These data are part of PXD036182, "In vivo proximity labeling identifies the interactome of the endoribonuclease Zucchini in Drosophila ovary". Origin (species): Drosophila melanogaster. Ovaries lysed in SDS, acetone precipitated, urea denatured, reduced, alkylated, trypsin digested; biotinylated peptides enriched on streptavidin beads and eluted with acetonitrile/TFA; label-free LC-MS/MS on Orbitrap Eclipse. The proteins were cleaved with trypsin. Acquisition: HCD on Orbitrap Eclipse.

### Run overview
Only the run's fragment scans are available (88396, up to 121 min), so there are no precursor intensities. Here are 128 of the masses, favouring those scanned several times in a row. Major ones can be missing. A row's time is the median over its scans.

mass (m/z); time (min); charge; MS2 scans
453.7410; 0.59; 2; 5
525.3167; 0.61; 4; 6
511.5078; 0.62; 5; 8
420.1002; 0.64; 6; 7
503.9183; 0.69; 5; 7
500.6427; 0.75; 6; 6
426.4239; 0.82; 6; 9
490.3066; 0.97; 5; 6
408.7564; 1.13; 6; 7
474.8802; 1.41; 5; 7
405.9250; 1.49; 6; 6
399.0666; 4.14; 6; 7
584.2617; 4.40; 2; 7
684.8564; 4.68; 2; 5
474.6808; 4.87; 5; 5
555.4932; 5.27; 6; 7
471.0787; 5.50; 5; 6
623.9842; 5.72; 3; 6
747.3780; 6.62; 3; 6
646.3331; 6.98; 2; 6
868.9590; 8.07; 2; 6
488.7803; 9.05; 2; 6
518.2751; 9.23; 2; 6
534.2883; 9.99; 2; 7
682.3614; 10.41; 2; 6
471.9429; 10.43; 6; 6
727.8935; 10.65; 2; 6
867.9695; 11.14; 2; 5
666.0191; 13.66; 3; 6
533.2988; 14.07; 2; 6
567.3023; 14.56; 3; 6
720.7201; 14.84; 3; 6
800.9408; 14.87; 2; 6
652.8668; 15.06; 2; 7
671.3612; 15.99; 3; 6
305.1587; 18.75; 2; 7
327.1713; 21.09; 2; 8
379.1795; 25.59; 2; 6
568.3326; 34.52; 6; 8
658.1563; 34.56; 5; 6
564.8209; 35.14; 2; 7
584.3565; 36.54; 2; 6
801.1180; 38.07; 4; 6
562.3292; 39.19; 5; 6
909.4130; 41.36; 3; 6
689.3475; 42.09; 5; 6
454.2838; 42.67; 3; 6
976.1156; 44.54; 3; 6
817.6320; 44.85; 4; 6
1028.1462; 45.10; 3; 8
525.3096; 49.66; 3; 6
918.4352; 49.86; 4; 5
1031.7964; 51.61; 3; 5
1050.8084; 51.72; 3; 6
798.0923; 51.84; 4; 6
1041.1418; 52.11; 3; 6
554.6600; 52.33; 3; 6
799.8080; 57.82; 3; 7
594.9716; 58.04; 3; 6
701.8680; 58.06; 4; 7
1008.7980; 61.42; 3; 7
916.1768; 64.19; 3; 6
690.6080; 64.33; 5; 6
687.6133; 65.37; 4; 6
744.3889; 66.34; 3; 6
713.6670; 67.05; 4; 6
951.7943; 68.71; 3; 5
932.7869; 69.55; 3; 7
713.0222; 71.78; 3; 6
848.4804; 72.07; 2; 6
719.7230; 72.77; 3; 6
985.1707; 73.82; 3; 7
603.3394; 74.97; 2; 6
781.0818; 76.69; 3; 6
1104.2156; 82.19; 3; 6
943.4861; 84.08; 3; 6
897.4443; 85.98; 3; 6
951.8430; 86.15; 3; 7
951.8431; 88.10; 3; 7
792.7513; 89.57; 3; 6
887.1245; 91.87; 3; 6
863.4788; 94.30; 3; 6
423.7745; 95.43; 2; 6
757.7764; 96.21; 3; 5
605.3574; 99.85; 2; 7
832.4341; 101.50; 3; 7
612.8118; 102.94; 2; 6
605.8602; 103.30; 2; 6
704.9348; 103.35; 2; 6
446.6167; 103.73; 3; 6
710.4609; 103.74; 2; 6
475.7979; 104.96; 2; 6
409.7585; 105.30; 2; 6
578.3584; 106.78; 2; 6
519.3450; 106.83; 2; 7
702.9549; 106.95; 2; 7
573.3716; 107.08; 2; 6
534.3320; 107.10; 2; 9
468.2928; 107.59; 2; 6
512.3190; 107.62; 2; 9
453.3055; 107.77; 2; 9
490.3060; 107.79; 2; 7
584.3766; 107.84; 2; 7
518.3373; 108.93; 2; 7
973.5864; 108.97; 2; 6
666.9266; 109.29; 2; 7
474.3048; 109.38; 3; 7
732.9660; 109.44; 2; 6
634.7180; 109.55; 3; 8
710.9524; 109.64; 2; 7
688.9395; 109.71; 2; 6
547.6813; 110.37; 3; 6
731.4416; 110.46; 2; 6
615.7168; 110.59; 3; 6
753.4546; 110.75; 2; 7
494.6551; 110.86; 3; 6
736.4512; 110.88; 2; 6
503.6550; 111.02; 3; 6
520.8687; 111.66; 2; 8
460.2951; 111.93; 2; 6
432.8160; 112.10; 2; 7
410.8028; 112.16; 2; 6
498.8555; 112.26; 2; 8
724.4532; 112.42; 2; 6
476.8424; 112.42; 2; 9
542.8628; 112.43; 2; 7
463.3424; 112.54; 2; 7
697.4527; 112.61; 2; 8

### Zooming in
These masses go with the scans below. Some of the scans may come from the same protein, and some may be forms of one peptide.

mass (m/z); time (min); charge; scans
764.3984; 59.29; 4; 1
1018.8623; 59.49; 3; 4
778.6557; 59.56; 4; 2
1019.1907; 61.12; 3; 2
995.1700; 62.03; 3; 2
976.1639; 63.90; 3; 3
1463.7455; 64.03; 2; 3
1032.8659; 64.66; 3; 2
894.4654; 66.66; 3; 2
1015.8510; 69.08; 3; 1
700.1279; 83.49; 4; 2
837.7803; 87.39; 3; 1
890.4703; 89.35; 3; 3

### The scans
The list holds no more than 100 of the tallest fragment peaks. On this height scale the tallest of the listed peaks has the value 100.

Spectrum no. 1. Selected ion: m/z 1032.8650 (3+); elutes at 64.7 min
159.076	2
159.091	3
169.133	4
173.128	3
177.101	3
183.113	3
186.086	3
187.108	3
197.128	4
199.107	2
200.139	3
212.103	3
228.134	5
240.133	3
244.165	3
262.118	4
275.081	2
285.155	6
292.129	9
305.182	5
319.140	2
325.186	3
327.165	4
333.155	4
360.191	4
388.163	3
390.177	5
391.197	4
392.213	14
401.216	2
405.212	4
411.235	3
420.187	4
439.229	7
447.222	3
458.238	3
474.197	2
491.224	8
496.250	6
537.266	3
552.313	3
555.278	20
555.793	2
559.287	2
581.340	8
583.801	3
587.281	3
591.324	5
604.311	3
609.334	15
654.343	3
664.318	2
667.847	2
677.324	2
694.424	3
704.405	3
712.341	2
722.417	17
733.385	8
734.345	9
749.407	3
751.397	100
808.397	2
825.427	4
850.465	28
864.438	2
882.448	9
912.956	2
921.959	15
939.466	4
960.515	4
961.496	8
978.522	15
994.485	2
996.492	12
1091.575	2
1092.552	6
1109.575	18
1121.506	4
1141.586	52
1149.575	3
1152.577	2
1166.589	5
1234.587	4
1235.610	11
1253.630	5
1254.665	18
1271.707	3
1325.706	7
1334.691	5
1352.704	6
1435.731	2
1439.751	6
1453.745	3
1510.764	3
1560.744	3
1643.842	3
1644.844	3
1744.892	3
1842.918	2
Identified fragments:
305.18	y3
392.21	y4
555.28	y5
654.34	y6
751.40	y7
850.47	y8
978.52	y9
1141.59	y10
1254.67	y11
1325.71	y12
1439.75	y13
1643.84	y15
1744.89	y16
228.13	b2
285.16	b3
439.23	b5
496.25	b6
609.33	b7
722.42	b8
882.45	b9
996.49	b10
1109.58	b11
1166.59	b12
583.80	b12++
1253.63	b13
1352.70	b14
1453.75	b15
1510.76	b16
1842.92	b19
921.96	b19++
537.27	y5-H2O
733.39	y7-H2O
960.52	y9-H2O
961.50	y9-NH3
591.32	b7-H2O
704.41	b8-H2O
864.44	b9-H2O
1092.55	b11-NH3
1149.58	b12-NH3
1235.61	b13-H2O
1334.69	b14-H2O
667.85	b14-H2O++
1435.73	b15-H2O
912.96	b19-H2O++
200.14	a2
411.24	a5
581.34	a7
694.42	a8
159.08	internal-TG
169.13	internal-VP-CO
186.09	internal-NA
187.11	internal-SV
197.13	internal-VP
212.10	internal-GGP
262.12	internal-FN
275.08	internal-C[+57.0215]N
292.13	internal-YQ
319.14	internal-GFN
325.19	internal-QVP
333.16	internal-FNA
360.19	internal-PVY
388.16	internal-IC[+57.0215]N
390.18	internal-GFNA
391.20	internal-YQV
405.21	internal-IYQ
420.19	internal-TGFN
447.22	internal-PVYS
1644.84	y15 13C
Top candidate: [+42.0106]-KGGPGGIIC[+57.0215]NIGSVTGFNAIYQVPVYSGTK - confident, 99%
Protein: Alcohol dehydrogenase (Adh, P00334)

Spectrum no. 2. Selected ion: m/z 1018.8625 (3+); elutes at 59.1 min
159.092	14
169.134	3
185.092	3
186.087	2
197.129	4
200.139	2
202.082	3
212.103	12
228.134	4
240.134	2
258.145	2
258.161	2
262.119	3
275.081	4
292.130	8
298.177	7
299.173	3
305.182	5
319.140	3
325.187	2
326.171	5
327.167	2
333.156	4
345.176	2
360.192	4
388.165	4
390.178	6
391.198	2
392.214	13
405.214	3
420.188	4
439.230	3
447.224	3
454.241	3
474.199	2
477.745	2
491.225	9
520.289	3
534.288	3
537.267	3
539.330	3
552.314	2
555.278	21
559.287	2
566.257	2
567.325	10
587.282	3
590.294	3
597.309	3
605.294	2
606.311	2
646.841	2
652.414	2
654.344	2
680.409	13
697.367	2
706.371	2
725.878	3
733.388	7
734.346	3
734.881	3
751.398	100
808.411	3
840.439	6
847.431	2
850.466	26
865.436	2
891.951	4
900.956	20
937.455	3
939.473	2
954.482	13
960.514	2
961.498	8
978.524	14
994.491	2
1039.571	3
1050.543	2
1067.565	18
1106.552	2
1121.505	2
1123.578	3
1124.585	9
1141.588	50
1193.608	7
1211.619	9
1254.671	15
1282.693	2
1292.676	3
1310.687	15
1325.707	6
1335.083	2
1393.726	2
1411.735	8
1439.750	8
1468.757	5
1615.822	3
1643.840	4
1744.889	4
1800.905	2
Relative to scan 1, the neutral mass is about 42.01 Da lighter. Recurring here: that scan's y8, y9, y10, y11, y12, y13, y15 and y16. Moved by the same mass: scan 1's b6 to 454.24, b7 to 567.33, b8 to 680.41, b9 to 840.44, b10 to 954.48.
Identified fragments:
305.18	y3
392.21	y4
555.28	y5
654.34	y6
751.40	y7
850.47	y8
978.52	y9
1141.59	y10
1254.67	y11
1325.71	y12
1439.75	y13
1643.84	y15
1744.89	y16
454.24	b6
567.33	b7
680.41	b8
840.44	b9
954.48	b10
477.75	b10++
1067.57	b11
534.29	b11++
1124.59	b12
1211.62	b13
606.31	b13++
1310.69	b14
1411.74	b15
706.37	b15++
1468.76	b16
734.88	b16++
1615.82	b17
808.41	b17++
865.44	b18++
1800.91	b19
900.96	b19++
537.27	y5-H2O
733.39	y7-H2O
960.51	y9-H2O
961.50	y9-NH3
1123.58	y10-H2O
937.46	b10-NH3
1050.54	b11-NH3
1193.61	b13-H2O
597.31	b13-H2O++
1292.68	b14-H2O
646.84	b14-H2O++
1393.73	b15-H2O
697.37	b15-H2O++
725.88	b16-H2O++
891.95	b19-H2O++
539.33	a7
652.41	a8
1039.57	a11
1282.69	a14
169.13	internal-VP-CO
186.09	internal-NA
197.13	internal-VP
200.14	internal-NI-CO
212.10	internal-GGP
228.13	internal-NI
240.13	internal-IGS-H2O
258.15	internal-IGS
262.12	internal-FN
275.08	internal-C[+57.0215]N
292.13	internal-YQ
299.17	internal-NAI
319.14	internal-GFN
325.19	internal-QVP
333.16	internal-FNA
345.18	internal-GSVT
360.19	internal-PVY
388.17	internal-IC[+57.0215]N
390.18	internal-GFNA
391.20	internal-YQV
405.21	internal-IYQ
420.19	internal-TGFN
447.22	internal-PVYS
605.29	internal-PVYSGT
Top candidate: KGGPGGIIC[+57.0215]NIGSVTGFNAIYQVPVYSGTK - confident, 99%
Protein: Alcohol dehydrogenase (Adh, P00334)

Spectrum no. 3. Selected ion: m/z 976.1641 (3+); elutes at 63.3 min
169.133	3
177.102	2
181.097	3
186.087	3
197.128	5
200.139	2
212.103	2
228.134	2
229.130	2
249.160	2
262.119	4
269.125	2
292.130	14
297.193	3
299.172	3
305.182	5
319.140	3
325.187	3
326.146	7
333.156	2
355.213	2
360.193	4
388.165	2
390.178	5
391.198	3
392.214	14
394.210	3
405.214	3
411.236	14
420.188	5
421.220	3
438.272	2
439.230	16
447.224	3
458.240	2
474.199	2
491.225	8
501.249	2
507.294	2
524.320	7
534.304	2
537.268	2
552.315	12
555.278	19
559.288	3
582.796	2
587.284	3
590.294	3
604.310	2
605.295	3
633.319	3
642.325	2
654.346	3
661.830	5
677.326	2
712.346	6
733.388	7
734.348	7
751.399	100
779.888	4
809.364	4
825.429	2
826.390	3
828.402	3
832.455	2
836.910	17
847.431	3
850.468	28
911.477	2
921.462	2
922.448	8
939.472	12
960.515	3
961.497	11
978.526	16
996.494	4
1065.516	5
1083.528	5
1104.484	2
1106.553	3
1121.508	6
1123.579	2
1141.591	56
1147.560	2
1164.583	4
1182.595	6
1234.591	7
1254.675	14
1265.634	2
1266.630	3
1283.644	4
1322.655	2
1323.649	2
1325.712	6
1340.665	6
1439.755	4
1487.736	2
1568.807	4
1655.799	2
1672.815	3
Against scan 2, this peptide measures about 128.10 Da lighter. Shared peaks include that scan's y6, y7, y8, y9, y10, y11, y12 and y13. Moved by the same mass: that scan's b6 to 326.15 (b5 here), b7 to 439.23 (b6 here), b8 to 552.32 (b7 here), b9 to 712.35 (b8 here), b10 to 826.39 (b9 here).
Identified fragments:
305.18	y3
392.21	y4
555.28	y5
654.35	y6
751.40	y7
850.47	y8
978.53	y9
1141.59	y10
1254.68	y11
1325.71	y12
1439.76	y13
212.10	b3
269.13	b4
326.15	b5
439.23	b6
552.32	b7
712.35	b8
826.39	b9
939.47	b10
996.49	b11
1083.53	b12
1182.60	b13
1283.64	b14
1340.67	b15
1487.74	b16
1672.82	b18
537.27	y5-H2O
733.39	y7-H2O
832.46	y8-H2O
960.52	y9-H2O
961.50	y9-NH3
1123.58	y10-H2O
1568.81	y14-H2O
421.22	b6-H2O
534.30	b7-H2O
809.36	b9-NH3
921.46	b10-H2O
922.45	b10-NH3
1065.52	b12-H2O
1164.58	b13-H2O
1265.63	b14-H2O
1322.66	b15-H2O
1323.65	b15-NH3
1655.80	b18-NH3
411.24	a6
524.32	a7
911.48	a10
169.13	internal-VP-CO
186.09	internal-NA
197.13	internal-VP
200.14	internal-NI-CO
228.13	internal-NI
262.12	internal-FN
292.13	internal-YQ
299.17	internal-NAI
319.14	internal-GFN
325.19	internal-QVP
333.16	internal-FNA
360.19	internal-PVY
388.17	internal-IC[+57.0215]N
390.18	internal-GFNA
391.20	internal-YQV
405.21	internal-IYQ
420.19	internal-TGFN
438.27	internal-PGGII
447.22	internal-PVYS
501.25	internal-IIC[+57.0215]N
605.30	internal-PVYSGT
1266.63	b14-H2O 13C
Top candidate: GGPGGIIC[+57.0215]NIGSVTGFNAIYQVPVYSGTK - confident, 99%
Protein: Alcohol dehydrogenase (Adh, P00334)

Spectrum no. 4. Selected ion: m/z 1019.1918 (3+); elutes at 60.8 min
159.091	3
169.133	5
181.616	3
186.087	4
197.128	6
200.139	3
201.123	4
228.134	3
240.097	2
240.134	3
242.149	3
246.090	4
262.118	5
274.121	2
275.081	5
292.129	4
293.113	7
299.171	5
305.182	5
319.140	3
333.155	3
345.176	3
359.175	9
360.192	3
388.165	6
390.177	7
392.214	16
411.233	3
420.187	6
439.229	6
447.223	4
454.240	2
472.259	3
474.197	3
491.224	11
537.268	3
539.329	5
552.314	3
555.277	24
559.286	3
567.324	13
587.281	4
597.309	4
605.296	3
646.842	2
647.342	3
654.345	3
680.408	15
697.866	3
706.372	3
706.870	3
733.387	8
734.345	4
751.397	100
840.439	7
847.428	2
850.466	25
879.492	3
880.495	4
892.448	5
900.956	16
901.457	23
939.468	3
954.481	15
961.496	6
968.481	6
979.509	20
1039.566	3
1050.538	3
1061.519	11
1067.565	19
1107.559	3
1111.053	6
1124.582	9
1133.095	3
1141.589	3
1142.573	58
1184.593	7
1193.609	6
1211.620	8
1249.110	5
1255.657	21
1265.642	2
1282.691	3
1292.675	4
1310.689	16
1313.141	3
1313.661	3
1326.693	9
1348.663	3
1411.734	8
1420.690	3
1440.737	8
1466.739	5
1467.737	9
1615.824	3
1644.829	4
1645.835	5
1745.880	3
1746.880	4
Against scan 2, this peptide measures about 0.99 Da heavier. The peaks in common include scan 2's b17, b19++, y3, y4, y5, y6, y7 and y8. Shifted by that mass: scan 2's y9 to 979.51, y10 to 1142.57, y11 to 1255.66, y12 to 1326.69, y13 to 1440.74.
Identified fragments:
305.18	y3
392.21	y4
555.28	y5
654.35	y6
751.40	y7
850.47	y8
979.51	y9
1142.57	y10
1255.66	y11
1326.69	y12
1440.74	y13
1644.83	y15
1745.88	y16
454.24	b6
567.32	b7
680.41	b8
840.44	b9
954.48	b10
1067.57	b11
1124.58	b12
1211.62	b13
1310.69	b14
1411.73	b15
706.37	b15++
1615.82	b17
900.96	b19++
537.27	y5-H2O
733.39	y7-H2O
961.50	y9-H2O
1050.54	b11-NH3
1107.56	b12-NH3
1193.61	b13-H2O
597.31	b13-H2O++
1292.68	b14-H2O
646.84	b14-H2O++
892.45	b19-NH3++
539.33	a7
1039.57	a11
1282.69	a14
169.13	internal-VP-CO
186.09	internal-NA
197.13	internal-VP
200.14	internal-NI-CO
201.12	internal-VT
228.13	internal-NI
262.12	internal-FN
274.12	internal-IC[+57.0215]
275.08	internal-C[+57.0215]N
293.11	internal-YQ[+0.9840]
299.17	internal-NAI
319.14	internal-GFN
333.16	internal-FNA
345.18	internal-GSVT
360.19	internal-PVY
388.17	internal-IC[+57.0215]N
390.18	internal-GFNA
420.19	internal-TGFN
447.22	internal-PVYS
605.30	internal-PVYSGT
647.34	b14-H2O++ 13C
706.87	b15++ 13C
901.46	b19++ 13C
1645.84	y15 13C
1746.88	y16 13C
Top candidate: KGGPGGIIC[+57.0215]NIGSVTGFNAIYQ[+0.9840]VPVYSGTK - confident, 99%
Protein: Alcohol dehydrogenase (Adh, P00334)

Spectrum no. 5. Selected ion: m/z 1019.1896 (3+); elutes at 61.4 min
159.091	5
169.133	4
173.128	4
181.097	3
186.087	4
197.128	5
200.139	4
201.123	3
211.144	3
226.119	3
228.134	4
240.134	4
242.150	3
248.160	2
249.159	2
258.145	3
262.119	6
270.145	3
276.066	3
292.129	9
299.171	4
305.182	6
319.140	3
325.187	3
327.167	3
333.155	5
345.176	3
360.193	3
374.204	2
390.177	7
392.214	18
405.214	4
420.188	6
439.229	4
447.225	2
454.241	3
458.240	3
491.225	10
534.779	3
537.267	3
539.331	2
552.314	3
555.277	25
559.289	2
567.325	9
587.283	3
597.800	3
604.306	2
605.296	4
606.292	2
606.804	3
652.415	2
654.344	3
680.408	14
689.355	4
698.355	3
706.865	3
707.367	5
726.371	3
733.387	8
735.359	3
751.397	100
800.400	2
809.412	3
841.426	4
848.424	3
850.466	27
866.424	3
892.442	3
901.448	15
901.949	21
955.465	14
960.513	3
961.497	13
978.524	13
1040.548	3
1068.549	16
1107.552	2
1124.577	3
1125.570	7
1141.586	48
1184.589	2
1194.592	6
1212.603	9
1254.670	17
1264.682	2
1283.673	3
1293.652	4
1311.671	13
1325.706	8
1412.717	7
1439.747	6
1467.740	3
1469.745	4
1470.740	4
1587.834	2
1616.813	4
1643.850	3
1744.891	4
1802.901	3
Same precursor as scan 4. A modification may sit on another residue here, which would move the fragments between the two sites. Recurring here: that scan's b7, b8, y3, y4, y5, y6, y7 and y8.
Identified fragments:
248.16	y2
305.18	y3
392.21	y4
555.28	y5
654.34	y6
751.40	y7
850.47	y8
978.52	y9
1141.59	y10
1254.67	y11
1325.71	y12
1439.75	y13
1643.85	y15
1744.89	y16
454.24	b6
567.33	b7
680.41	b8
955.47	b10
1068.55	b11
534.78	b11++
1125.57	b12
1212.60	b13
606.80	b13++
1311.67	b14
1412.72	b15
706.87	b15++
1469.75	b16
1616.81	b17
901.45	b19++
374.20	y4-H2O
537.27	y5-H2O
733.39	y7-H2O
960.51	y9-H2O
961.50	y9-NH3
226.12	b3-NH3
1107.55	b12-H2O
1194.59	b13-H2O
597.80	b13-H2O++
1293.65	b14-H2O
698.36	b15-NH3++
726.37	b16-H2O++
800.40	b17-NH3++
892.44	b19-H2O++
539.33	a7
652.42	a8
1040.55	a11
1283.67	a14
169.13	internal-VP-CO
173.13	internal-VT-CO
186.09	internal-NA
197.13	internal-VP
200.14	internal-QV-CO
201.12	internal-VT
228.13	internal-QV
240.13	internal-IGS-H2O
258.15	internal-IGS
262.12	internal-FN
276.07	internal-C[+57.0215]N[+0.9840]
292.13	internal-YQ
299.17	internal-NAI
319.14	internal-GFN
325.19	internal-QVP
333.16	internal-FNA
345.18	internal-GSVT
360.19	internal-PVY
390.18	internal-GFNA
405.21	internal-IYQ
420.19	internal-TGFN
447.23	internal-PVYS
605.30	internal-PVYSGT
707.37	b15++ 13C
901.95	b19++ 13C
1470.74	b16 13C
Top candidate: KGGPGGIIC[+57.0215]N[+0.9840]IGSVTGFNAIYQVPVYSGTK - confident, 99%
Protein: Alcohol dehydrogenase (Adh, P00334)

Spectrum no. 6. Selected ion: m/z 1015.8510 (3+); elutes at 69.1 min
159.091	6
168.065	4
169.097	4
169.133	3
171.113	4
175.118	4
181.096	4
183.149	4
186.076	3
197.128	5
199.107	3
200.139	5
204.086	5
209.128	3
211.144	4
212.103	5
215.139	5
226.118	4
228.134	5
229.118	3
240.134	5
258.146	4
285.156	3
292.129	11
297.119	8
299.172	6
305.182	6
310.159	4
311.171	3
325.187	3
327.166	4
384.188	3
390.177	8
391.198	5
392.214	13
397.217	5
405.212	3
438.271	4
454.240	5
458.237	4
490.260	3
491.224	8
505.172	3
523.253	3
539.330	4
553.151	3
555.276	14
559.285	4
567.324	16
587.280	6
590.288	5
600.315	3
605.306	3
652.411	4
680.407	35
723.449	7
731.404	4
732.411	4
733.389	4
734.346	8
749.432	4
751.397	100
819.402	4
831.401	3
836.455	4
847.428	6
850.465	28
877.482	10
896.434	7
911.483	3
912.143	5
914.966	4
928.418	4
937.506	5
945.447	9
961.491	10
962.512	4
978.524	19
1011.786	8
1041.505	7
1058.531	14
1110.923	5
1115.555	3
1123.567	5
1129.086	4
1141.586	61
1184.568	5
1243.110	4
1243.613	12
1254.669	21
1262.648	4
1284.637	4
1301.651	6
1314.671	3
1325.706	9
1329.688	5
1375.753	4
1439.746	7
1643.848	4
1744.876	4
Compared with scan 2, the neutral mass is about 9.03 Da lighter. The peaks in common include that scan's y8, y9, y10, y11, y12, y13, y15 and y16. Shifted by that mass: that scan's b9 to 831.40, b10 to 945.45, b11 to 1058.53, b12 to 1115.56, b14 to 1301.65.
Identified fragments:
305.18	y3
392.21	y4
555.28	y5
751.40	y7
850.47	y8
978.52	y9
1141.59	y10
1254.67	y11
1325.71	y12
1439.75	y13
1643.85	y15
1744.88	y16
397.22	b5
454.24	b6
567.32	b7
680.41	b8
831.40	b9
945.45	b10
1058.53	b11
1115.56	b12
1301.65	b14
896.43	b19++
733.39	y7-H2O
961.49	y9-NH3
1123.57	y10-H2O
169.10	b2-NH3
226.12	b3-NH3
928.42	b10-NH3
1041.51	b11-NH3
1184.57	b13-H2O
539.33	a7
652.41	a8
169.13	internal-VP-CO
171.11	internal-GI
197.13	internal-VP
200.14	internal-NI-CO
212.10	internal-GGP
228.13	internal-NI
240.13	internal-IGS-H2O
258.15	internal-IGS
285.16	internal-NIG
292.13	internal-YQ
299.17	internal-NAI
325.19	internal-QVP
390.18	internal-GFNA
391.20	internal-YQV
405.21	internal-IYQ
438.27	internal-PGGII
Top candidate: KGGPGGIIC[+47.9847]NIGSVTGFNAIYQVPVYSGTK - probable, 90%
Protein: Alcohol dehydrogenase (Adh, P00334)

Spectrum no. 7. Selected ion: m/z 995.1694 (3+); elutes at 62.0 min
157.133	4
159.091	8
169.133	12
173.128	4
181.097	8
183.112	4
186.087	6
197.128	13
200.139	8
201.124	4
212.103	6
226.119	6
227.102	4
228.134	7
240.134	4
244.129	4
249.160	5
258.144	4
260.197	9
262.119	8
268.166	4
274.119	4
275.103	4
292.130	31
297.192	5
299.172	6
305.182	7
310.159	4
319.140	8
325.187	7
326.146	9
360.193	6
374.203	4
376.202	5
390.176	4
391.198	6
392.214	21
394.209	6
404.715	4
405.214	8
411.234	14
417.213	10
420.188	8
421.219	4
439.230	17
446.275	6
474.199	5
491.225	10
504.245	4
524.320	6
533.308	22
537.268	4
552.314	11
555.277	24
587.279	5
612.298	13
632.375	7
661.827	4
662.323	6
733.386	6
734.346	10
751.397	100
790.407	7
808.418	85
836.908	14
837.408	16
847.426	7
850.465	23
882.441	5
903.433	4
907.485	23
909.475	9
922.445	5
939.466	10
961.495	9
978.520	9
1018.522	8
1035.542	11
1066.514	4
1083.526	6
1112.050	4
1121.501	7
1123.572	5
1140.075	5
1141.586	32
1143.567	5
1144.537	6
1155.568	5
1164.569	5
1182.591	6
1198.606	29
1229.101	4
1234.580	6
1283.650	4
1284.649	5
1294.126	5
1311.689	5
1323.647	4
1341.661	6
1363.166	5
Identified fragments: no assignments
Top candidate: unknown

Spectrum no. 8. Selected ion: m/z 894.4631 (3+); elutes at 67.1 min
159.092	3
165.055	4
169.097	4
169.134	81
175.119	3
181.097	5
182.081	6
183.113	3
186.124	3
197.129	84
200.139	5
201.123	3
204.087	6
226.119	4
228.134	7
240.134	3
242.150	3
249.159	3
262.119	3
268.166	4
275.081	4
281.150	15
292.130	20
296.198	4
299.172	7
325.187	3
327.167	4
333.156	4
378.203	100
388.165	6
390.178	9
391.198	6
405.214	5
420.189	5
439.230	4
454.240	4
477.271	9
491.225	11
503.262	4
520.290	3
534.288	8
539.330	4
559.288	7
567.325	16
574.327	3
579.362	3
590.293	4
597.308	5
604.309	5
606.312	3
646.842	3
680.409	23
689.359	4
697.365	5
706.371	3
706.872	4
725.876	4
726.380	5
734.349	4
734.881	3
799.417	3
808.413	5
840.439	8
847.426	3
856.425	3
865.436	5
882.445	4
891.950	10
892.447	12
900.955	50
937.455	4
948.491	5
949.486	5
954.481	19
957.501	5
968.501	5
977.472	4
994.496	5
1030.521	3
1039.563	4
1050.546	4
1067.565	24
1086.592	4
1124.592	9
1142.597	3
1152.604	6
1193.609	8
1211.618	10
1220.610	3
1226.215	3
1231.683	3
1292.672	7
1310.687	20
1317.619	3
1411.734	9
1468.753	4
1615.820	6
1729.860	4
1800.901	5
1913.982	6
Relative to scan 2, this peptide measures about 373.20 Da lighter. Recurring here: that scan's b15++, b16, b16++, b17, b17++, b18++, b19 and b19++. Shifted by that mass: scan 2's y5 to 182.08 (y1 here), y6 to 281.15 (y2 here), y7 to 378.20 (y3 here), y8 to 477.27 (y4 here).
Identified fragments:
182.08	y1
281.15	y2
378.20	y3
477.27	y4
186.12	b2
454.24	b6
567.33	b7
680.41	b8
840.44	b9
954.48	b10
1067.57	b11
534.29	b11++
1124.59	b12
1211.62	b13
606.31	b13++
1310.69	b14
1411.73	b15
706.37	b15++
1468.75	b16
734.88	b16++
1615.82	b17
808.41	b17++
1729.86	b18
865.44	b18++
1800.90	b19
900.96	b19++
1913.98	b20
957.50	b20++
1152.60	b23++
169.10	b2-NH3
226.12	b3-NH3
937.46	b10-NH3
1050.55	b11-NH3
1193.61	b13-H2O
597.31	b13-H2O++
1292.67	b14-H2O
646.84	b14-H2O++
697.37	b15-H2O++
725.88	b16-H2O++
799.42	b17-H2O++
856.43	b18-H2O++
891.95	b19-H2O++
892.45	b19-NH3++
948.49	b20-H2O++
1030.52	b21-NH3++
539.33	a7
1039.56	a11
169.13	internal-VP-CO
183.11	internal-VT-H2O
197.13	internal-VP
200.14	internal-NI-CO
201.12	internal-VT
228.13	internal-NI
262.12	internal-FN
275.08	internal-C[+57.0215]N
292.13	internal-YQ
296.20	internal-VPV
299.17	internal-NAI
325.19	internal-QVP
333.16	internal-FNA
388.17	internal-IC[+57.0215]N
390.18	internal-GFNA
391.20	internal-YQV
405.21	internal-IYQ
420.19	internal-TGFN
706.87	b15++ 13C
726.38	b16-H2O++ 13C
Top candidate: KGGPGGIIC[+57.0215]NIGSVTGFNAIYQVPVY - confident, 99%
Protein: Alcohol dehydrogenase (Adh, P00334)

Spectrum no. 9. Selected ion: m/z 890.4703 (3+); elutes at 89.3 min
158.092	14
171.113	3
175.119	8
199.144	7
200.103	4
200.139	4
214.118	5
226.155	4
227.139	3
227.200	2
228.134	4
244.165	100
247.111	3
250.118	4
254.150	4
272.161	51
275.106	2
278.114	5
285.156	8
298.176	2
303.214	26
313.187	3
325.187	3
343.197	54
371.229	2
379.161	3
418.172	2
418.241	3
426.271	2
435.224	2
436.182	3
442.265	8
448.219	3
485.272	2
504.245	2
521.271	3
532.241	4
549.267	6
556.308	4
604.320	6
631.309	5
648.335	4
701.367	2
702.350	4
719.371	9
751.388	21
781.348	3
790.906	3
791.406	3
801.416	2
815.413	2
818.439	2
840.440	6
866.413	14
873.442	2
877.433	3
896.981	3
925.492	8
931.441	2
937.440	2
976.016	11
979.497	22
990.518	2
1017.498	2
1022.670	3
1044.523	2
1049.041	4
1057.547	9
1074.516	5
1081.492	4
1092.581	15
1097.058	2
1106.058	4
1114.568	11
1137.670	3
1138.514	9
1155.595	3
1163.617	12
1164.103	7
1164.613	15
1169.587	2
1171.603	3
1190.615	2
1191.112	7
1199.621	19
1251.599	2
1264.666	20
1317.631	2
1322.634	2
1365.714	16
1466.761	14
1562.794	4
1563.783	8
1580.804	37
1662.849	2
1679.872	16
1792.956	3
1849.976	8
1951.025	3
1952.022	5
Identified fragments:
175.12	y1
303.21	y2
418.24	y3
604.32	y4
751.39	y5
866.41	y6
979.50	y7
1092.58	y8
1163.62	y9
1264.67	y10
1365.71	y11
1466.76	y12
1580.80	y13
790.91	y13++
1679.87	y14
840.44	y14++
1792.96	y15
896.98	y15++
1849.98	y16
925.49	y16++
1951.03	y17
976.02	y17++
1057.55	y18++
1114.57	y19++
1164.10	y20++
1199.62	y21++
272.16	b2
343.20	b3
442.27	b4
556.31	b5
719.37	b6
877.43	b8
990.52	b9
158.09	y1-NH3
1562.79	y13-H2O
1563.78	y13-NH3
1662.85	y14-NH3
1049.04	y18-NH3++
1106.06	y19-NH3++
1155.60	y20-NH3++
1190.62	y21-H2O++
1191.11	y21-NH3++
254.15	b2-H2O
325.19	b3-H2O
701.37	b6-H2O
702.35	b6-NH3
244.17	a2
171.11	internal-AV
214.12	internal-VN
250.12	internal-NY-CO
278.11	internal-NY
285.16	internal-AVN
371.23	internal-TGLV
379.16	internal-NYT
435.22	internal-YTGL
436.18	internal-NYTG
448.22	internal-AVNY
791.41	y13++ 13C
1164.61	y20++ 13C
1952.02	y17 13C
Top candidate: [+57.0215]-TIAVNYTGLVNTTTAILDFWDKR - likely, 65%; alternatively something unlisted - unlikely, 35%
Protein: Alcohol dehydrogenase (Adh, P00334), if the peptide is right

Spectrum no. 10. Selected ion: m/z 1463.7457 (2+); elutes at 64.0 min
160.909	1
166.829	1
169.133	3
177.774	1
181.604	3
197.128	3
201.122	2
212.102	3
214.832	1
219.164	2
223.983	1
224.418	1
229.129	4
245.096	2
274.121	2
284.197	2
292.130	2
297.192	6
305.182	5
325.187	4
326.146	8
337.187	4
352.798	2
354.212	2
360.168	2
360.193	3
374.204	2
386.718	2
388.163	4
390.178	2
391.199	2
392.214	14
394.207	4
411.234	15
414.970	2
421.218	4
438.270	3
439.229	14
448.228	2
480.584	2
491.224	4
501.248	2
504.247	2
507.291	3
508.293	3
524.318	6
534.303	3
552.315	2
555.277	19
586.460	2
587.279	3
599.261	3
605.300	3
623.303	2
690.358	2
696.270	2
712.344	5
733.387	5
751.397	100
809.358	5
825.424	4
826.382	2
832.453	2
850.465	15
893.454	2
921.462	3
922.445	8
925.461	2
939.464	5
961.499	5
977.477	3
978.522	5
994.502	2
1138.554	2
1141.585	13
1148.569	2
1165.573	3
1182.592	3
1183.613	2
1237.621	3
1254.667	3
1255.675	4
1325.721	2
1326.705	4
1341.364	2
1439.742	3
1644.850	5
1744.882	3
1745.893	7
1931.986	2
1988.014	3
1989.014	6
The same neutral mass as scan 3, in a different charge state. Recurring here: that scan's y5, y7, y8, y9, y10, y11, y12 and y13.
Identified fragments:
305.18	y3
392.21	y4
555.28	y5
751.40	y7
850.47	y8
978.52	y9
1141.59	y10
1254.67	y11
1325.72	y12
1439.74	y13
1744.88	y16
1988.01	y19
994.50	y19++
212.10	b3
326.15	b5
439.23	b6
552.32	b7
712.34	b8
826.38	b9
939.46	b10
1182.59	b13
374.20	y4-H2O
733.39	y7-H2O
832.45	y8-H2O
961.50	y9-NH3
421.22	b6-H2O
534.30	b7-H2O
809.36	b9-NH3
921.46	b10-H2O
922.45	b10-NH3
1165.57	b13-NH3
411.23	a6
524.32	a7
169.13	internal-VP-CO
197.13	internal-VP
201.12	internal-VT
274.12	internal-IC[+57.0215]
284.20	internal-GII
292.13	internal-YQ
325.19	internal-QVP
360.19	internal-PVY
388.16	internal-IC[+57.0215]N
390.18	internal-GFNA
391.20	internal-YQV
438.27	internal-PGGII
501.25	internal-IIC[+57.0215]N
504.25	internal-PVYSG
1255.68	y11 13C
1989.01	y19 13C
Top candidate: GGPGGIIC[+57.0215]NIGSVTGFNAIYQVPVYSGTK - confident, 99%
Protein: Alcohol dehydrogenase (Adh, P00334)

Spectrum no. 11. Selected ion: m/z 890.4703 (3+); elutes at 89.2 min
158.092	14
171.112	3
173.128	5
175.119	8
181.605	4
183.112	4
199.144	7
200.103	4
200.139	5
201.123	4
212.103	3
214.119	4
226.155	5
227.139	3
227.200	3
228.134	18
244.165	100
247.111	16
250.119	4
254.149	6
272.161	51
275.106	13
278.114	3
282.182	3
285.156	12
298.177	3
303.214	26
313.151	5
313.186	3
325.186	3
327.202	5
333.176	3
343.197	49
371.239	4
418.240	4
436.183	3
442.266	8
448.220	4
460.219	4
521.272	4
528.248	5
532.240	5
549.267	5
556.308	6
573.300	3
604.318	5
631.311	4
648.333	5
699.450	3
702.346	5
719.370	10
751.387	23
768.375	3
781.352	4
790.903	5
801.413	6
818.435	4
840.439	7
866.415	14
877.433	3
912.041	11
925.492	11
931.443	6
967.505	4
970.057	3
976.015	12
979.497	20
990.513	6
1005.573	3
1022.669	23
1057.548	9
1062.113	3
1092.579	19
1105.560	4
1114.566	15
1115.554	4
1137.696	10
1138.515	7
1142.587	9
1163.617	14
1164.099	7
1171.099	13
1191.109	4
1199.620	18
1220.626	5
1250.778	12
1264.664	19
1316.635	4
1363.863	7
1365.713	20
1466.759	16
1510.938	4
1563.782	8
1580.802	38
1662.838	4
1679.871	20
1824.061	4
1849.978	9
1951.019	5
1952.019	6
Identified fragments:
175.12	y1
303.21	y2
418.24	y3
604.32	y4
751.39	y5
866.42	y6
979.50	y7
1092.58	y8
1163.62	y9
1264.66	y10
1365.71	y11
1466.76	y12
1580.80	y13
790.90	y13++
1679.87	y14
840.44	y14++
1849.98	y16
925.49	y16++
1951.02	y17
976.02	y17++
1057.55	y18++
1114.57	y19++
1164.10	y20++
1199.62	y21++
272.16	b2
343.20	b3
442.27	b4
556.31	b5
719.37	b6
877.43	b8
158.09	y1-NH3
1563.78	y13-NH3
1662.84	y14-NH3
967.51	y17-NH3++
1105.56	y19-H2O++
1191.11	y21-NH3++
254.15	b2-H2O
325.19	b3-H2O
702.35	b6-NH3
244.17	a2
171.11	internal-AV
214.12	internal-VN
250.12	internal-NY-CO
278.11	internal-NY
285.16	internal-AVN
327.20	internal-LVN
436.18	internal-NYTG
448.22	internal-AVNY
1952.02	y17 13C
Top candidate: [+57.0215]-TIAVNYTGLVNTTTAILDFWDKR - likely, 70%; alternatively something unlisted - unlikely, 30%
Protein: Alcohol dehydrogenase (Adh, P00334), if the peptide is right

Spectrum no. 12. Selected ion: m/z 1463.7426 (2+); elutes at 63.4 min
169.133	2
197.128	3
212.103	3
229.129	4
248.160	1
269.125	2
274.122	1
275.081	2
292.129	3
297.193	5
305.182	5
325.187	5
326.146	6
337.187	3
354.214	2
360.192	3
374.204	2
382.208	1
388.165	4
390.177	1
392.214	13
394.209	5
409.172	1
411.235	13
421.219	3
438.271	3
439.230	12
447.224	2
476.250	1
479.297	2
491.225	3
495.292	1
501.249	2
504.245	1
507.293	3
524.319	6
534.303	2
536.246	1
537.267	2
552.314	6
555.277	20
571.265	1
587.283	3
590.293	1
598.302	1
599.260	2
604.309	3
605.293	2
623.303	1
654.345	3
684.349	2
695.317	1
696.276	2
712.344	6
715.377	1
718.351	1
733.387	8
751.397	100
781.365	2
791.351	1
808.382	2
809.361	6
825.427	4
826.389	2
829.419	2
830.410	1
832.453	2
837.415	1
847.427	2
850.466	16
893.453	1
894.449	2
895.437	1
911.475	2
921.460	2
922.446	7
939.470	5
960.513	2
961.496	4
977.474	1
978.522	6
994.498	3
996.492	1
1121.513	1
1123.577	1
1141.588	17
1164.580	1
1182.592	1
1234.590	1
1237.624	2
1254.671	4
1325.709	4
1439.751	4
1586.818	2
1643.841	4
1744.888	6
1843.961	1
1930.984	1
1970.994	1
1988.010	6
The same neutral mass as scan 3, at another charge and at about the same time. The peaks in common include that scan's y6, y7, y8, y9, y10, y11, y12 and y13.
Identified fragments:
248.16	y2
305.18	y3
392.21	y4
555.28	y5
654.35	y6
751.40	y7
850.47	y8
978.52	y9
1141.59	y10
1254.67	y11
1325.71	y12
1439.75	y13
1586.82	y14
1643.84	y15
1744.89	y16
1843.96	y17
1930.98	y18
1988.01	y19
212.10	b3
269.13	b4
326.15	b5
439.23	b6
552.31	b7
712.34	b8
826.39	b9
939.47	b10
996.49	b11
1182.59	b13
374.20	y4-H2O
537.27	y5-H2O
733.39	y7-H2O
832.45	y8-H2O
960.51	y9-H2O
961.50	y9-NH3
1123.58	y10-H2O
1970.99	y19-NH3
421.22	b6-H2O
534.30	b7-H2O
808.38	b9-H2O
809.36	b9-NH3
921.46	b10-H2O
922.45	b10-NH3
1164.58	b13-H2O
411.24	a6
524.32	a7
684.35	a8
911.48	a10
169.13	internal-VP-CO
197.13	internal-VP
274.12	internal-IC[+57.0215]
275.08	internal-C[+57.0215]N
292.13	internal-YQ
325.19	internal-QVP
360.19	internal-PVY
388.17	internal-IC[+57.0215]N
390.18	internal-GFNA
409.17	internal-YSGT
438.27	internal-PGGII
447.22	internal-PVYS
476.25	internal-AIYQ
501.25	internal-IIC[+57.0215]N
504.25	internal-PVYSG
598.30	internal-PGGIIC[+57.0215]
605.29	internal-PVYSGT
Top candidate: GGPGGIIC[+57.0215]NIGSVTGFNAIYQVPVYSGTK - confident, 99%
Protein: Alcohol dehydrogenase (Adh, P00334)

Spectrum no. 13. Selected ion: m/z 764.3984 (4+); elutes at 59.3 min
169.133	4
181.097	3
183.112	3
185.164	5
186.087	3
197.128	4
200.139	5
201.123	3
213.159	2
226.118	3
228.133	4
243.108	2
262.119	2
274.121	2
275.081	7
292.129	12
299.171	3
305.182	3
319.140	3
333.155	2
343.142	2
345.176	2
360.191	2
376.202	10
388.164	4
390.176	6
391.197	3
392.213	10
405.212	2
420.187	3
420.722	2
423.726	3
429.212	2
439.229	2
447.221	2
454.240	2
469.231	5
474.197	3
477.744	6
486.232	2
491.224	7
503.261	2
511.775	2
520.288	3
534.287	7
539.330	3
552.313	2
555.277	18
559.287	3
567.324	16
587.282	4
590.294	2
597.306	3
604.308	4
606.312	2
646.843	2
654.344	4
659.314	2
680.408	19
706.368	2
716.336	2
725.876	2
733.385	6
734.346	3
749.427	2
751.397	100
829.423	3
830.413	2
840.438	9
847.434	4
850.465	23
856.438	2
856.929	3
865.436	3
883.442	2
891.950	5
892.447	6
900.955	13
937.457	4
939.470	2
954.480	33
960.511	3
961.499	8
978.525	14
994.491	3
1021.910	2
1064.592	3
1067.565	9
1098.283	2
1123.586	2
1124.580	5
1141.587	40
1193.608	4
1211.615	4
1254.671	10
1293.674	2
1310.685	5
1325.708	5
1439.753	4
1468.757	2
Same neutral mass as scan 2, in a different charge state and at about the same time. Recurring here: that scan's y6, y7, y8, y9, y10, y11, y12 and y13.
Identified fragments:
305.18	y3
392.21	y4
555.28	y5
654.34	y6
751.40	y7
376.20	y7++
850.47	y8
978.53	y9
1141.59	y10
1254.67	y11
1325.71	y12
1439.75	y13
454.24	b6
567.32	b7
680.41	b8
840.44	b9
420.72	b9++
954.48	b10
477.74	b10++
1067.57	b11
534.29	b11++
1124.58	b12
1211.62	b13
606.31	b13++
1310.69	b14
706.37	b15++
1468.76	b16
865.44	b18++
900.96	b19++
733.39	y7-H2O
960.51	y9-H2O
961.50	y9-NH3
1123.59	y10-H2O
226.12	b3-NH3
937.46	b10-NH3
469.23	b10-NH3++
1193.61	b13-H2O
597.31	b13-H2O++
646.84	b14-H2O++
725.88	b16-H2O++
856.44	b18-H2O++
856.93	b18-NH3++
891.95	b19-H2O++
892.45	b19-NH3++
539.33	a7
169.13	internal-VP-CO
183.11	internal-VT-H2O
186.09	internal-NA
197.13	internal-VP
200.14	internal-NI-CO
201.12	internal-VT
228.13	internal-NI
262.12	internal-FN
274.12	internal-IC[+57.0215]
275.08	internal-C[+57.0215]N
292.13	internal-YQ
299.17	internal-NAI
319.14	internal-GFN
333.16	internal-FNA
345.18	internal-GSVT
360.19	internal-PVY
388.16	internal-IC[+57.0215]N
390.18	internal-GFNA
391.20	internal-YQV
405.21	internal-IYQ
420.19	internal-TGFN
447.22	internal-PVYS
Top candidate: KGGPGGIIC[+57.0215]NIGSVTGFNAIYQVPVYSGTK - confident, 99%
Protein: Alcohol dehydrogenase (Adh, P00334)

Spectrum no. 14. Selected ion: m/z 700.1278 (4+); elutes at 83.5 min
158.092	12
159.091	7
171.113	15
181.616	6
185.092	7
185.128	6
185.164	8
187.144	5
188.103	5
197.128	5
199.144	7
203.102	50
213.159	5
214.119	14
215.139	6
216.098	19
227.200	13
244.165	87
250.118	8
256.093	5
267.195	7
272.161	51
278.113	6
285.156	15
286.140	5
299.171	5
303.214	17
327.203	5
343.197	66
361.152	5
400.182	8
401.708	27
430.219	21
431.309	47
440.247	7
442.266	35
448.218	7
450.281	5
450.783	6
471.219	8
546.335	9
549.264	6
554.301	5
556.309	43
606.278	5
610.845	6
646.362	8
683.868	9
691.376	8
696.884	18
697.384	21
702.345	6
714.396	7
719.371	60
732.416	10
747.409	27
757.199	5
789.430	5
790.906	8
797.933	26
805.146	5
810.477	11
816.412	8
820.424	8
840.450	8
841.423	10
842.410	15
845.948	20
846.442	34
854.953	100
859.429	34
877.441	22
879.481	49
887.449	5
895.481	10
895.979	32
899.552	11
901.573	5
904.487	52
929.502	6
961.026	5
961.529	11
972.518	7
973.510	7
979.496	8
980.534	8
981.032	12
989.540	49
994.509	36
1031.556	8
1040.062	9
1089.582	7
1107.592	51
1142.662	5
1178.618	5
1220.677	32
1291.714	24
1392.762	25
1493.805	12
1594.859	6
Identified fragments:
303.21	y2
431.31	y3
546.34	y4
732.42	y5
879.48	y6
440.25	y6++
994.51	y7
1107.59	y8
554.30	y8++
1220.68	y9
610.85	y9++
1291.71	y10
646.36	y10++
1392.76	y11
696.88	y11++
1493.81	y12
747.41	y12++
1594.86	y13
797.93	y13++
854.95	y14++
904.49	y15++
961.03	y16++
989.54	y17++
1040.06	y18++
1178.62	y20++
272.16	b2
343.20	b3
442.27	b4
556.31	b5
719.37	b6
820.42	b7
877.44	b8
845.95	y14-H2O++
846.44	y14-NH3++
895.48	y15-H2O++
895.98	y15-NH3++
980.53	y17-H2O++
981.03	y17-NH3++
1031.56	y18-NH3++
702.35	b6-NH3
859.43	b8-H2O
972.52	b9-H2O
244.17	a2
691.38	a6
171.11	internal-AV
185.09	internal-TT-H2O
185.13	internal-IA
185.16	internal-LV-CO
188.10	internal-NT-CO
203.10	internal-TT
213.16	internal-LV
214.12	internal-VN
216.10	internal-NT
250.12	internal-NY-CO
278.11	internal-NY
285.16	internal-AVN
327.20	internal-LVN
448.22	internal-AVNY
159.09	imm. W
697.38	y11++ 13C
961.53	y16++ 13C
Top candidate: [+57.0215]-TIAVNYTGLVNTTTAILDFWDKRK - likely, 65%; alternatively something unlisted - unlikely, 35%
Protein: Alcohol dehydrogenase (Adh, P00334), if the peptide is right

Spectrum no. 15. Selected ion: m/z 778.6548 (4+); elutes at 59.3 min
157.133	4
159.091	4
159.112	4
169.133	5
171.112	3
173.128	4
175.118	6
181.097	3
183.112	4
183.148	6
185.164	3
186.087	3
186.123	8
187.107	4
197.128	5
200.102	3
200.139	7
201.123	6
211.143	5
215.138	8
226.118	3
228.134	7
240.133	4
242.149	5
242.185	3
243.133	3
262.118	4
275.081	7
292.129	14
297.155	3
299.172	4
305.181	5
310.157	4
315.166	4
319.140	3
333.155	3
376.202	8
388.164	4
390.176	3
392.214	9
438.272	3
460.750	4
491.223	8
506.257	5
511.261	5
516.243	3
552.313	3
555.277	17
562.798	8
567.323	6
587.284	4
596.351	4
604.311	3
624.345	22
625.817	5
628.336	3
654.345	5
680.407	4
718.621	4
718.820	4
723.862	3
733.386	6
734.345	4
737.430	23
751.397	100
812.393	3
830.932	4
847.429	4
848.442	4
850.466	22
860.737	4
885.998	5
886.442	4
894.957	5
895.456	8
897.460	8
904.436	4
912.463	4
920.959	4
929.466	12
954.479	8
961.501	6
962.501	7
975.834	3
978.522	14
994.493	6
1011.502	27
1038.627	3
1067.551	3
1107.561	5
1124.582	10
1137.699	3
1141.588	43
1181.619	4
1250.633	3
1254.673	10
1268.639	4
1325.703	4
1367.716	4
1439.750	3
Identified fragments:
305.18	y3
392.21	y4
555.28	y5
654.35	y6
751.40	y7
376.20	y7++
850.47	y8
978.52	y9
1141.59	y10
1254.67	y11
1325.70	y12
1439.75	y13
511.26	b6
624.35	b7
737.43	b8
897.46	b9
1011.50	b10
506.26	b10++
1124.58	b11
562.80	b11++
1268.64	b13
1367.72	b14
929.47	b19++
733.39	y7-H2O
961.50	y9-NH3
226.12	b2-NH3
1107.56	b11-NH3
1250.63	b13-H2O
625.82	b13-H2O++
920.96	b19-NH3++
596.35	a7
159.11	internal-SV-CO
169.13	internal-VP-CO
171.11	internal-GI
173.13	internal-VT-CO
183.11	internal-VT-H2O
186.09	internal-NA
187.11	internal-SV
197.13	internal-VP
200.14	internal-NI-CO
201.12	internal-VT
228.13	internal-NI
262.12	internal-FN
275.08	internal-C[+57.0215]N
292.13	internal-YQ
299.17	internal-NAI
319.14	internal-GFN
333.16	internal-FNA
388.16	internal-IC[+57.0215]N
390.18	internal-GFNA
438.27	internal-PGGII
962.50	y9-NH3 13C
Top candidate: K[+57.0215]GGPGGIIC[+57.0215]NIGSVTGFNAIYQVPVYSGTK - unlikely, 35%; alternatively [+57.0215]-KGGPGGIIC[+57.0215]NIGSVTGFNAIYQVPVYSGTK - unlikely, 25%; alternatively something unlisted - possible, 40%
Protein: Alcohol dehydrogenase (Adh, P00334), if the peptide is right

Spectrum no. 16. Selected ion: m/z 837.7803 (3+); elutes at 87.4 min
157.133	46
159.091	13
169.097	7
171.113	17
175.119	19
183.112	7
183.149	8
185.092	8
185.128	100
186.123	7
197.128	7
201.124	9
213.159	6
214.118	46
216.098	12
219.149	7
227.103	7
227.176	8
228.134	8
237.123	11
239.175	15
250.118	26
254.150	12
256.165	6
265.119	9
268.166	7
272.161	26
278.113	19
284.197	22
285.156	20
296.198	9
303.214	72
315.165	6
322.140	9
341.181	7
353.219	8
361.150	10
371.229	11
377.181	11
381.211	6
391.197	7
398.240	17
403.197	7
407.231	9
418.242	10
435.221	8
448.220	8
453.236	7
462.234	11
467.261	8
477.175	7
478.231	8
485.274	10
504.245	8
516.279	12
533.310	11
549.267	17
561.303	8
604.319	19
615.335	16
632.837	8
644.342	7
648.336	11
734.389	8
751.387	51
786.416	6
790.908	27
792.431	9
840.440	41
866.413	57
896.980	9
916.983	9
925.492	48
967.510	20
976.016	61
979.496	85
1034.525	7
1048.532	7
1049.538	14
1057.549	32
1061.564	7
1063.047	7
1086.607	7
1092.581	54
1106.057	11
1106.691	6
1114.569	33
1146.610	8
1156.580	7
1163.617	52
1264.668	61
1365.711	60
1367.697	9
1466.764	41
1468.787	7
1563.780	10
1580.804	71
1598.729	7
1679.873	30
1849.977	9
Identified fragments:
175.12	y1
303.21	y2
418.24	y3
604.32	y4
751.39	y5
866.41	y6
979.50	y7
1092.58	y8
1163.62	y9
1264.67	y10
632.84	y10++
1365.71	y11
1466.76	y12
1580.80	y13
790.91	y13++
1679.87	y14
840.44	y14++
896.98	y15++
1849.98	y16
925.49	y16++
976.02	y17++
1057.55	y18++
1114.57	y19++
185.13	b2
284.20	b3
398.24	b4
561.30	b5
1146.61	b11
1563.78	y13-NH3
916.98	y16-NH3++
967.51	y17-NH3++
1106.06	y19-NH3++
381.21	b4-NH3
644.34	b6-H2O
157.13	a2
533.31	a5
171.11	internal-AV
186.12	internal-VN-CO
213.16	internal-LV
214.12	internal-VN
216.10	internal-NT
227.18	internal-IL
237.12	internal-YT-CO
250.12	internal-NY-CO
254.15	internal-TGL-H2O
265.12	internal-YT
272.16	internal-TGL
278.11	internal-NY
285.16	internal-AVN
315.17	internal-VNT
322.14	internal-YTG
371.23	internal-TGLV
377.18	internal-VNY
435.22	internal-YTGL
448.22	internal-AVNY
478.23	internal-VNYT
159.09	imm. W
Top candidate: IAVNYTGLVNTTTAILDFWDKR - confident, 99%
Protein: Alcohol dehydrogenase (Adh, P00334)

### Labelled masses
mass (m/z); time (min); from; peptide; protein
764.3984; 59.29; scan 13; KGGPGGIIC[+57.0215]NIGSVTGFNAIYQVPVYSGTK; Adh
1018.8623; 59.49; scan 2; KGGPGGIIC[+57.0215]NIGSVTGFNAIYQVPVYSGTK; Adh
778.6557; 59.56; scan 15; K[+57.0215]GGPGGIIC[+57.0215]NIGSVTGFNAIYQVPVYSGTK (only a guess); Adh, if the peptide is right
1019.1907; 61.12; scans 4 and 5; KGGPGGIIC[+57.0215]NIGSVTGFNAIYQ[+0.9840]VPVYSGTK; Adh
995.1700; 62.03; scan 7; unlabelled; -
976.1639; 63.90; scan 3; GGPGGIIC[+57.0215]NIGSVTGFNAIYQVPVYSGTK; Adh
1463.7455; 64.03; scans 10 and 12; GGPGGIIC[+57.0215]NIGSVTGFNAIYQVPVYSGTK; Adh
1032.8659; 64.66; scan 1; [+42.0106]-KGGPGGIIC[+57.0215]NIGSVTGFNAIYQVPVYSGTK; Adh
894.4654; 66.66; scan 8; KGGPGGIIC[+57.0215]NIGSVTGFNAIYQVPVY; Adh
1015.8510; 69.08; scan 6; KGGPGGIIC[+47.9847]NIGSVTGFNAIYQVPVYSGTK; Adh
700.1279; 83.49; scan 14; [+57.0215]-TIAVNYTGLVNTTTAILDFWDKRK (uncertain); Adh, if the peptide is right
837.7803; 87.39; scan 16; IAVNYTGLVNTTTAILDFWDKR; Adh
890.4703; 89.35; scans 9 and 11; [+57.0215]-TIAVNYTGLVNTTTAILDFWDKR (uncertain); Adh, if the peptide is right

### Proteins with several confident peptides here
- Scans 1, 2, 3, 4, 5, 6, 8, 10, 12, 13 and 16: 4 peptides of Alcohol dehydrogenase (Adh, P00334). These scans cover residues 106-157 of its 256 residues. Scans 9, 11, 14 and 15 may belong here too.